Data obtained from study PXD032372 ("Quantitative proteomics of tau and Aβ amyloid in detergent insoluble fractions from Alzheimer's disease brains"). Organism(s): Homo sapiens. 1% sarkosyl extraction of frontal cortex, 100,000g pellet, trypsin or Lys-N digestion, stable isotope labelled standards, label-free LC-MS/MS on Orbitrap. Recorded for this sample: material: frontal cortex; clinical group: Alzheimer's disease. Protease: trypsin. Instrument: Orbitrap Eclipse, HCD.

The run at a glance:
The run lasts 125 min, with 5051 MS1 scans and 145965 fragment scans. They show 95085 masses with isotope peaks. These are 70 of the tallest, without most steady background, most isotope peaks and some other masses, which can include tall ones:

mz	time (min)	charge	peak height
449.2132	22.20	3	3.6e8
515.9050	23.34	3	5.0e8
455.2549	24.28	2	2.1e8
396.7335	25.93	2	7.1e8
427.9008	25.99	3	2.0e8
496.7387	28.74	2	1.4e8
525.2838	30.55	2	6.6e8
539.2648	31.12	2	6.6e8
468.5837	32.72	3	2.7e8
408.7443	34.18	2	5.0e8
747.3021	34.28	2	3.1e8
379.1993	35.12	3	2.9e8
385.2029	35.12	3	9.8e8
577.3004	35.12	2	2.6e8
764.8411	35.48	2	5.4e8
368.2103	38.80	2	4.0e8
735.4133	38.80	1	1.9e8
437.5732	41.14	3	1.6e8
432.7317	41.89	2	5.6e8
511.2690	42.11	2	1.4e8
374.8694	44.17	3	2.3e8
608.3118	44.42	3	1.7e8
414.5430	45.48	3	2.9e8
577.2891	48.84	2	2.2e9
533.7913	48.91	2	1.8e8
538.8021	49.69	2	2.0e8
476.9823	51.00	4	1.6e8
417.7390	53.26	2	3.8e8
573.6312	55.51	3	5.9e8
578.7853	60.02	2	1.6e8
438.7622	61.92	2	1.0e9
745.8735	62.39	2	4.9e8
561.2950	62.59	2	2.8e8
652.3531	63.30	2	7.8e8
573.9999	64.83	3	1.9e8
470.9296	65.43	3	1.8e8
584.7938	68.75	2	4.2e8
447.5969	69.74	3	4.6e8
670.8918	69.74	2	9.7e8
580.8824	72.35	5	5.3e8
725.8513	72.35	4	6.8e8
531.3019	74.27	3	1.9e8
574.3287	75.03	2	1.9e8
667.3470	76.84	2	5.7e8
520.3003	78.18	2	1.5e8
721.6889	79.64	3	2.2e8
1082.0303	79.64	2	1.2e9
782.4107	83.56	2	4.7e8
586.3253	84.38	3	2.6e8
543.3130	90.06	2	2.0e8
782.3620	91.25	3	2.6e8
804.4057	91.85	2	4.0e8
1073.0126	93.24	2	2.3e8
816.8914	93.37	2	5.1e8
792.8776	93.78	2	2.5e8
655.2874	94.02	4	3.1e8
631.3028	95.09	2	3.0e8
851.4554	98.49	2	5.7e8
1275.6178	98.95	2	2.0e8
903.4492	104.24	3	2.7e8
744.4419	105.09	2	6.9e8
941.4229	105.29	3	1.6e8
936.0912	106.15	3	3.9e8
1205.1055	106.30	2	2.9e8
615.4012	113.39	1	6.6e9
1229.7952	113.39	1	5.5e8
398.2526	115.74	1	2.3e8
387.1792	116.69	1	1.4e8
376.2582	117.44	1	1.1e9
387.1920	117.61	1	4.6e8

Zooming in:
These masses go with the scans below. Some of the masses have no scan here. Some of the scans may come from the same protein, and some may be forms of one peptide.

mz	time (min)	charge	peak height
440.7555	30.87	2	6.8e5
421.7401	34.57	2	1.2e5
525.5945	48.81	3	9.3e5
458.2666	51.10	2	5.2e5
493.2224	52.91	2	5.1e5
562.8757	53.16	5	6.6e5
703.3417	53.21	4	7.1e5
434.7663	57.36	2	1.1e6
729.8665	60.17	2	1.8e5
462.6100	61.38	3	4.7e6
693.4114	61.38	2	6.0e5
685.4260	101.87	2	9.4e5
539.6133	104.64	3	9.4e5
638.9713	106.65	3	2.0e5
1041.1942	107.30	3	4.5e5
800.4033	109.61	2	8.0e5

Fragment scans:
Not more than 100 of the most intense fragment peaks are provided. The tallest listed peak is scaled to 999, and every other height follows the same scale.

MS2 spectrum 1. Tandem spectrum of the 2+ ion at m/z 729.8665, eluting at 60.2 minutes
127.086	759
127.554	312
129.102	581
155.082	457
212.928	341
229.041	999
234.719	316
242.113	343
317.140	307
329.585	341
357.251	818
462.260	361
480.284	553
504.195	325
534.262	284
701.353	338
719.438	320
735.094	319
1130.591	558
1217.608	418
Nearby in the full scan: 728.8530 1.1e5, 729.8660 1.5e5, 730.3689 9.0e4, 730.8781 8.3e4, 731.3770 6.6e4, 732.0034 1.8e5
Interpretation: GPSSGSC(cam)IDQLPIK [good, 90%]
Source protein: Synaptotagmin-11 (SYT11, Q9BT88)
Labelled peaks:
357.251 → y3
127.086 → a2
129.102 → y1-H2O
1130.591 → y10
155.082 → b2
1217.608 → y11
242.113 → b3
701.353 → y13 2+

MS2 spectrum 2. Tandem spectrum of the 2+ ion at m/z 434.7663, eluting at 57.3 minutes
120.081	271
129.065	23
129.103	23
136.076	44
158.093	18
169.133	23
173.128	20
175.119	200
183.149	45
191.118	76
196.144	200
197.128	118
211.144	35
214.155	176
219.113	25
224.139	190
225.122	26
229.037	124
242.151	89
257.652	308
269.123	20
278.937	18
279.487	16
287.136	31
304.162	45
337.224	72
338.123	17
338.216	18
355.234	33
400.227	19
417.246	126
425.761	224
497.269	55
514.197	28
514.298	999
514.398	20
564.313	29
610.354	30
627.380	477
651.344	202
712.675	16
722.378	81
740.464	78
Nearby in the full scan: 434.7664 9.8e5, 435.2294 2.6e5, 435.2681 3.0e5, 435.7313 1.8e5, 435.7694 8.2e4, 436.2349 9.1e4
Interpretation: QLLPLER [firm, 98%]
Source protein: Calcium/calmodulin-dependent protein kinase kinase 1 (CAMKK1, Q8N5S9) (or a close relative)
Labelled peaks:
514.298 → y4
627.380 → y5
257.652 → y4 2+
425.761 → p-H2O 2+
175.119 → y1
224.139 → b2-H2O
214.155 → a2
417.246 → y3
242.151 → b2
740.464 → y6
337.224 → b3-H2O
497.269 → y4-NH3
183.149 → internal LP-CO
304.162 → y2
211.144 → internal LP
355.234 → b3
287.136 → y2-NH3
610.354 → y5-NH3
225.122 → b2-NH3
158.093 → y1-NH3

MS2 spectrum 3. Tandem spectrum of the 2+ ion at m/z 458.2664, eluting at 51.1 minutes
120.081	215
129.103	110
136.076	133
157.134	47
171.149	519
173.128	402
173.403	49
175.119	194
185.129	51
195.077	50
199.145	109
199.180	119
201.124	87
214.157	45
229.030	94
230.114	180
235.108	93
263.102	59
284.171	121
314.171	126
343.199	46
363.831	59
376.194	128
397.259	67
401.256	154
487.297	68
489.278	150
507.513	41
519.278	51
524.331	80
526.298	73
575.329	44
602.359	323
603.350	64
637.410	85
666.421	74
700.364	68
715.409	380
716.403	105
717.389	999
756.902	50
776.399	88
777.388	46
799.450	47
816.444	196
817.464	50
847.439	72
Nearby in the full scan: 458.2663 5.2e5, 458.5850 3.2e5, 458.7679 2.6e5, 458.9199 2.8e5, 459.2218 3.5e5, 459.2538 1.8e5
Interpretation: VVDLLSNR [firm, 99%]
Source protein: Rho GTPase-activating protein 21 (ARHGAP21, Q5T5U3)
Labelled peaks:
717.389 → y6
171.149 → a2
173.128 → internal LS-CO
602.359 → y5
175.119 → y1
489.278 → y4
376.194 → y3
314.171 → b3
199.145 → b2
201.124 → internal LS
700.364 → y6-NH3
Looks chimeric with: TQILAASYELHK, charge 3, m/z 458.59; its peaks: b2 230.114, y2 284.171, b3 343.199, y3 397.259, y4 526.298, y6 776.399

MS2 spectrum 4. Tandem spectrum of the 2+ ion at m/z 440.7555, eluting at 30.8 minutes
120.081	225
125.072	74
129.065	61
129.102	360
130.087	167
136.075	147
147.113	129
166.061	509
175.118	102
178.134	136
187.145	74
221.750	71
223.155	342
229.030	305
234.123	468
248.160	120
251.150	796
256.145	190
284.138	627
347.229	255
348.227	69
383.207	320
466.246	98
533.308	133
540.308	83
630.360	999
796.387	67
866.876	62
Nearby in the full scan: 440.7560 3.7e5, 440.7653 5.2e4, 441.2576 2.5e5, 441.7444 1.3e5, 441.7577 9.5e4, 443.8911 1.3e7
Interpretation: LHPWVTK [firm, 99%]
Source protein: Calcium/calmodulin-dependent protein kinase kinase 1 (CAMKK1, Q8N5S9)
Labelled peaks:
630.360 → y5
251.150 → b2
284.138 → internal PW
129.102 → y1-H2O
223.155 → a2
383.207 → internal PWV
347.229 → y3
256.145 → internal PW-CO
130.087 → y1-NH3
533.308 → y4
147.113 → y1
248.160 → y2

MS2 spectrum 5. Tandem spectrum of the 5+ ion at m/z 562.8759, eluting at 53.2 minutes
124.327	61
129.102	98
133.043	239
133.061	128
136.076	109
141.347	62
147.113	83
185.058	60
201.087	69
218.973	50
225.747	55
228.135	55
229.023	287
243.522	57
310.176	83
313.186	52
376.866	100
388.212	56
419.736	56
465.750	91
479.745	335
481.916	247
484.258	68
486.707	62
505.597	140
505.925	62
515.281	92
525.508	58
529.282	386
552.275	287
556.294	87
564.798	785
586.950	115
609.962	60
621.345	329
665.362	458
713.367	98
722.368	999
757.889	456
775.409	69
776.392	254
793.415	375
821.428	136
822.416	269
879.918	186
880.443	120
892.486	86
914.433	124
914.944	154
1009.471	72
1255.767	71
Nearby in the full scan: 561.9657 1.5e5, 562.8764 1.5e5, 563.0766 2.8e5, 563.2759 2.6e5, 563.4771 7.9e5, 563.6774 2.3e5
Interpretation: RPTIESHHVAISDAEDC(cam)VQLNQYK [firm, 99%]
Source protein: Calcium/calmodulin-dependent protein kinase kinase 1 (CAMKK1, Q8N5S9)
Labelled peaks:
722.368 → b13 2+
564.798 → b10 2+
665.362 → y5
757.889 → b14 2+
529.282 → b9 2+
793.415 → y6
479.745 → b8 2+
621.345 → b11 2+
552.275 → y4
822.416 → b15 2+
776.392 → y6-NH3
481.916 → b13 3+
133.043 → imm(C(cam))
879.918 → b16 2+
505.597 → b14 3+
821.428 → b7
586.950 → b16 3+
136.076 → imm(Y)
376.866 → b10 3+
713.367 → b13-H2O 2+
129.102 → y1-H2O
556.294 → b10-NH3 2+
892.486 → y7
147.113 → y1
310.176 → y2
1009.471 → b18 2+
201.087 → internal AE
228.135 → internal VQ

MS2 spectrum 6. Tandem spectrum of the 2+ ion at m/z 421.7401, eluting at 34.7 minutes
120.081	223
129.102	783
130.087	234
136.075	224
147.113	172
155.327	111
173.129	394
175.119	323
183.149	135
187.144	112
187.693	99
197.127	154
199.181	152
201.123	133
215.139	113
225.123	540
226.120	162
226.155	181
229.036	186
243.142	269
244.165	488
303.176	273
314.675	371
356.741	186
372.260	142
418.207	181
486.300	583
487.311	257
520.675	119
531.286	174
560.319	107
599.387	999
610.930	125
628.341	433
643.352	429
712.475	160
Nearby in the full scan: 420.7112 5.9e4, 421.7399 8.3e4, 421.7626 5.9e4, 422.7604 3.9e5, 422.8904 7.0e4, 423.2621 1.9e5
Interpretation: LTPLDQR [firm, 98%]
Source protein: E3 ubiquitin-protein ligase RNF216 (RNF216, Q9NWF9)
Labelled peaks:
628.341 → y5
314.675 → y5 2+
175.119 → y1
303.176 → y2
418.207 → y3
531.286 → y4
197.127 → b2-H2O
215.139 → b2
187.144 → a2

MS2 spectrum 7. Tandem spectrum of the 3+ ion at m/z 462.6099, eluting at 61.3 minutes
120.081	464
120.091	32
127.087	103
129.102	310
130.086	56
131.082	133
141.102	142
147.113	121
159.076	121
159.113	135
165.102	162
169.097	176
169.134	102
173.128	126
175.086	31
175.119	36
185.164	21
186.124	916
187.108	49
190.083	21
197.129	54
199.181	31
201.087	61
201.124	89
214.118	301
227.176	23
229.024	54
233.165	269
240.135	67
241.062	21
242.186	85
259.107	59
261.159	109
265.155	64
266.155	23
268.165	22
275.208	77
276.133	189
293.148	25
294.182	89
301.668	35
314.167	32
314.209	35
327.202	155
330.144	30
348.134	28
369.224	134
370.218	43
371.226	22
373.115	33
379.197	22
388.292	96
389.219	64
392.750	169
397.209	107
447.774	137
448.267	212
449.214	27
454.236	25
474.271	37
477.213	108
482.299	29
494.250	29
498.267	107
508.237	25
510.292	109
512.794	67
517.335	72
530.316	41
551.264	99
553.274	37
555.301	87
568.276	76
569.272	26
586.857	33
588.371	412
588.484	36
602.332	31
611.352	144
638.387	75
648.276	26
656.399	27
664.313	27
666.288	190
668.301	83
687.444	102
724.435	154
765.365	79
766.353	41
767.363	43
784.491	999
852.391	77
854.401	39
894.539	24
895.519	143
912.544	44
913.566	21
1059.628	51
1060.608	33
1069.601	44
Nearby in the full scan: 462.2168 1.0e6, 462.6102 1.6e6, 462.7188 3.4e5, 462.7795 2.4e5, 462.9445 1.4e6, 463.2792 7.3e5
Interpretation: NVIFQPVAELKK [firm, 99%]
Source protein: ATP-dependent 6-phosphofructokinase, platelet type (PFKP, Q01813)
Labelled peaks:
784.491 → y7
186.124 → a2
120.081 → imm(F)
588.371 → y5
129.102 → y1-H2O
214.118 → b2
233.165 → internal IF-CO
448.267 → y8-NH3 2+
276.133 → internal FQ
392.750 → y7 2+
327.202 → b3
611.352 → b11-H2O 2+
895.519 → y8-NH3
447.774 → y8-H2O 2+
147.113 → y1
261.159 → internal IF
510.292 → internal PVAEL
397.209 → internal PVAE
169.134 → internal PV-CO
687.444 → y6
388.292 → y3
242.186 → internal LK
275.208 → y2
638.387 → internal PVAELK
517.335 → y4
389.219 → internal IFQ
201.087 → internal AE
130.086 → y1-NH3
197.129 → internal PV
1059.628 → y9
912.544 → y8
530.316 → y9 2+
474.271 → b4
586.857 → y10 2+
602.332 → b5
894.539 → y8-H2O
268.165 → internal PVA

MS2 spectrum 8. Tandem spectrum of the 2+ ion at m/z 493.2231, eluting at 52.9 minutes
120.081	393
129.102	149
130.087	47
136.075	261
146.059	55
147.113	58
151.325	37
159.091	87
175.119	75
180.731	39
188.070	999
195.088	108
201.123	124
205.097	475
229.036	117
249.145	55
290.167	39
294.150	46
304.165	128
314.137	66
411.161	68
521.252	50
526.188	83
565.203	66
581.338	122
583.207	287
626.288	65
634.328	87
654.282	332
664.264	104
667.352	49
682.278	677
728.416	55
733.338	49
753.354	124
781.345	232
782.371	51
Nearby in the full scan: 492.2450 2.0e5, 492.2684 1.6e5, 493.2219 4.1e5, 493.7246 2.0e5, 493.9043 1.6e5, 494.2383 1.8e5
Interpretation: HGTDDGVVW [firm, 99%]
Source protein: Fibrinogen beta chain (FGB, P02675)
Labelled peaks:
682.278 → b7
205.097 → y1
654.282 → a7
583.207 → b6
781.345 → b8
304.165 → y2
753.354 → a8
195.088 → b2
664.264 → b7-H2O
159.091 → imm(W)
526.188 → b5
411.161 → b4
565.203 → b6-H2O

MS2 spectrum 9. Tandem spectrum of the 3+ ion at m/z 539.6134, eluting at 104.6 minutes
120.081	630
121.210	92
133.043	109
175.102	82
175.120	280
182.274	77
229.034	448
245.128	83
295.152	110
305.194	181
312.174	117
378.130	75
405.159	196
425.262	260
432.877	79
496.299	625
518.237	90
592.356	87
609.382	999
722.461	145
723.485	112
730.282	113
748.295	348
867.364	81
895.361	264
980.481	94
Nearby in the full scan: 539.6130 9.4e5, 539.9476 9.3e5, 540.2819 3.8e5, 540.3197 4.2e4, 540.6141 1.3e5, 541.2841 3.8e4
Interpretation: C(cam)PFIDDFILALHR [firm, 99%]
Source protein: Calcium/calmodulin-dependent protein kinase kinase 1 (CAMKK1, Q8N5S9)
Labelled peaks:
609.382 → y5
120.081 → imm(F)
496.299 → y4
748.295 → b6
175.120 → y1
895.361 → b7
425.262 → y3
405.159 → b3
305.194 → y5 2+
722.461 → y6
312.174 → y2
730.282 → b6-H2O
295.152 → y2-NH3
133.043 → a1
518.237 → b4
592.356 → y5-NH3
245.128 → internal PF
867.364 → a7
378.130 → internal DDF

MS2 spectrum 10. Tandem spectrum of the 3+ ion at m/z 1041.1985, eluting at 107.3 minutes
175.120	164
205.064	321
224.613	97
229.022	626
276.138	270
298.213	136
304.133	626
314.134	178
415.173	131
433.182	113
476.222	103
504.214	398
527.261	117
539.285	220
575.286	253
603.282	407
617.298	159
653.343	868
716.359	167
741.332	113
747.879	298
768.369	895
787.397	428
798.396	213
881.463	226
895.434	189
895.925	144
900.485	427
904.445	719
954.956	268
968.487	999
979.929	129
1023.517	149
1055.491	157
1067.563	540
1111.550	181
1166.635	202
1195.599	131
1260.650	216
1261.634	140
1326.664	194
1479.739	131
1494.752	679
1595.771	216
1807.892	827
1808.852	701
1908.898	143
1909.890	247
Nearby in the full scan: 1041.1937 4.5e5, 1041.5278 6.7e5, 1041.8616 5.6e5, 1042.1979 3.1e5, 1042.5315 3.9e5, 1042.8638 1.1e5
Interpretation: M(ox)GVEAVIALLEATPDTPAC(cam)VVSLN(deam)GNHAVR [firm, 98%]
Source protein: ATP-dependent 6-phosphofructokinase, platelet type (PFKP, Q01813)
Labelled peaks:
968.487 → y9
768.369 → y7
653.343 → y6
1807.892 → y17
904.445 → y17 2+
1494.752 → y14
304.133 → b3
1067.563 → y10
787.397 → b8
900.485 → b9
603.282 → b6
504.214 → b5
205.064 → b2
747.879 → y14 2+
276.138 → a3
954.956 → y18 2+
575.286 → a6
1909.890 → y18 M+1
881.463 → y8
539.285 → b6-CH4SO
1595.771 → y15
798.396 → y15 2+
1166.635 → y11
1326.664 → y12
895.434 → y17-H2O 2+
1111.550 → y21 2+
314.134 → internal TPD
716.359 → b7
175.120 → y1
895.925 → y17-NH3 2+
1908.898 → y18
298.213 → internal IAL
415.173 → b4-H2O
433.182 → b4
476.222 → a5

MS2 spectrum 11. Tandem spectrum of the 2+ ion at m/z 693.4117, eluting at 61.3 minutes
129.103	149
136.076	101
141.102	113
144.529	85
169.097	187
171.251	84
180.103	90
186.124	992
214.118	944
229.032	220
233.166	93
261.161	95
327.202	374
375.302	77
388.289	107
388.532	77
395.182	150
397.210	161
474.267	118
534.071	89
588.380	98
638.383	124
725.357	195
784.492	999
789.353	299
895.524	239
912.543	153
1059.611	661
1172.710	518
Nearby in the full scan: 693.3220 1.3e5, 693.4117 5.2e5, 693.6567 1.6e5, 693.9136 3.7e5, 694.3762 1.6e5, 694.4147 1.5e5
The same neutral mass as scan 7, at another charge and at about the same time. Shared peaks include that scan's b2, b3, b4, y3, y5, y7, y8 and y9.
Interpretation: NVIFQPVAELKK [firm, 99%]
Source protein: ATP-dependent 6-phosphofructokinase, platelet type (PFKP, Q01813)
Labelled peaks:
784.492 → y7
186.124 → a2
214.118 → b2
1059.611 → y9
1172.710 → y10
327.202 → b3
895.524 → y8-NH3
397.210 → internal PVAE
912.543 → y8
129.103 → y1-H2O
638.383 → internal PVAELK
474.267 → b4
388.289 → y3
588.380 → y5
261.161 → internal IF
233.166 → internal IF-CO

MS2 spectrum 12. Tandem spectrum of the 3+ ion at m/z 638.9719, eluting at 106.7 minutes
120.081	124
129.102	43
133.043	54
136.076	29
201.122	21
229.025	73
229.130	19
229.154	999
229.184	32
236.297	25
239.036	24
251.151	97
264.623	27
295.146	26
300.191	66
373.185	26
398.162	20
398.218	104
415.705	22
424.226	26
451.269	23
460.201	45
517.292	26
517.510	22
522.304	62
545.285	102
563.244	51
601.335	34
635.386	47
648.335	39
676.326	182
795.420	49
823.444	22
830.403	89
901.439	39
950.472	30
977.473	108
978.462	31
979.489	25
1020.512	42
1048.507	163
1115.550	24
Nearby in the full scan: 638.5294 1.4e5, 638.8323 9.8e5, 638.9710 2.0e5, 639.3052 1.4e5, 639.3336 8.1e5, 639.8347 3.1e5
Interpretation: no confident match

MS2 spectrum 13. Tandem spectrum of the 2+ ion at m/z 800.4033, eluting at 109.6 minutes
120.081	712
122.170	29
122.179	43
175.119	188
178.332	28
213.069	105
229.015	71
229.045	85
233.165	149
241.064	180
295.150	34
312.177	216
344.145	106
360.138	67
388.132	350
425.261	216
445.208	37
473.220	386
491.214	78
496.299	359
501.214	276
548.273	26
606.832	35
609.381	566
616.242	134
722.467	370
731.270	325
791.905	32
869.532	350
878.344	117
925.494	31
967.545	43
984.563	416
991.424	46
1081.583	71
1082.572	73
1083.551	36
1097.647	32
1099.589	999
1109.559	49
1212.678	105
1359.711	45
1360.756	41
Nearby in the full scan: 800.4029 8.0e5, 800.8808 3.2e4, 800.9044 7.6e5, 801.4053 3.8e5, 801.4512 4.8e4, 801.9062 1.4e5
Against scan 9, the neutral mass is about 17.03 Da lighter. Shared peaks include that scan's y1, y2, y3, y4, y5 and y6. Shifted by that mass: that scan's b3 to 388.132, b4 to 501.214, b6 to 731.270, b7 to 878.344.
Interpretation: C(pyrocam)PFIDDFILALHR [fair, 75%] or other [speculative, 25%]
Source protein: Calcium/calmodulin-dependent protein kinase kinase 1 (CAMKK1, Q8N5S9), if the peptide is right
Labelled peaks:
1099.589 → y9
120.081 → imm(F)
609.381 → y5
984.563 → y8
473.220 → a4
722.467 → y6
496.299 → y4
388.132 → b3
869.532 → y7
731.270 → b6
501.214 → b4
425.261 → y3
312.177 → y2
175.119 → y1
241.064 → b2
616.242 → b5
878.344 → b7
344.145 → internal IDD
213.069 → a2
1212.678 → y10
491.214 → internal FIDD
1082.572 → y9-NH3
1081.583 → y9-H2O
360.138 → a3
991.424 → b8
967.545 → y8-NH3
606.832 → y10 2+
295.150 → y2-NH3

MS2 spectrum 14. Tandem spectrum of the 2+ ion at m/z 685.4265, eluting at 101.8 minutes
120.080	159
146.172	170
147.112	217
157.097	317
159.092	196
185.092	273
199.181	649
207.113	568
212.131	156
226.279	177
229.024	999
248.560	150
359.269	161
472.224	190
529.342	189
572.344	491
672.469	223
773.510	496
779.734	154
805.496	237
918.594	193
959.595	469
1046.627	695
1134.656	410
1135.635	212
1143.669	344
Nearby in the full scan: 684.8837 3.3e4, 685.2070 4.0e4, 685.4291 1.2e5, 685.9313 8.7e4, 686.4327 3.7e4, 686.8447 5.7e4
Interpretation: LIPSWTTVILVK [firm, 99%]
Source protein: Calcium/calmodulin-dependent protein kinase kinase 1 (CAMKK1, Q8N5S9)
Labelled peaks:
1046.627 → y9
199.181 → a2
773.510 → y7
572.344 → y10 2+
959.595 → y8
1143.669 → y10
157.097 → internal PS-CO
185.092 → internal PS
672.469 → y6
147.112 → y1
159.092 → imm(W)
472.224 → internal PSWT
359.269 → y3

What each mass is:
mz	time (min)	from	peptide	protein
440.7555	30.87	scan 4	LHPWVTK	CAMKK1
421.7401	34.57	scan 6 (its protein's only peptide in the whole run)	LTPLDQR	RNF216 (rests on one peptide)
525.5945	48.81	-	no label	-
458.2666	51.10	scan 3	VVDLLSNR	ARHGAP21
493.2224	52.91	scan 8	HGTDDGVVW	FGB
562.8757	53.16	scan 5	RPTIESHHVAISDAEDC(cam)VQLNQYK	CAMKK1
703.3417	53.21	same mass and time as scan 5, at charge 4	RPTIESHHVAISDAEDC(cam)VQLNQYK	CAMKK1
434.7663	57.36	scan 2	QLLPLER	CAMKK1 (or a close relative)
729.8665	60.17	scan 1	GPSSGSC(cam)IDQLPIK	SYT11
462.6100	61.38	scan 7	NVIFQPVAELKK	PFKP
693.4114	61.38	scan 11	NVIFQPVAELKK	PFKP
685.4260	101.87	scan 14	LIPSWTTVILVK	CAMKK1
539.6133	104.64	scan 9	C(cam)PFIDDFILALHR	CAMKK1
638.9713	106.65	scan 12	no label	-
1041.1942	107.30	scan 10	M(ox)GVEAVIALLEATPDTPAC(cam)VVSLN(deam)GNHAVR	PFKP
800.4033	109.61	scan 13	C(pyrocam)PFIDDFILALHR (uncertain)	CAMKK1, if the peptide is right

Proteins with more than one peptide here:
- Scans 2, 4, 5, 9 and 14: 5 peptides of Calcium/calmodulin-dependent protein kinase kinase 1 (CAMKK1, Q8N5S9). These scans cover residues 106-129, 189-195, 351-363, 405-411 and 440-451 of its 505 residues. 1 of the peptides could also come from a close relative. Scan 13 may belong here too.
- Scans 7, 10 and 11: 2 peptides of ATP-dependent 6-phosphofructokinase, platelet type (PFKP, Q01813). These scans cover residues 325-354 and 726-737 of its 784 residues.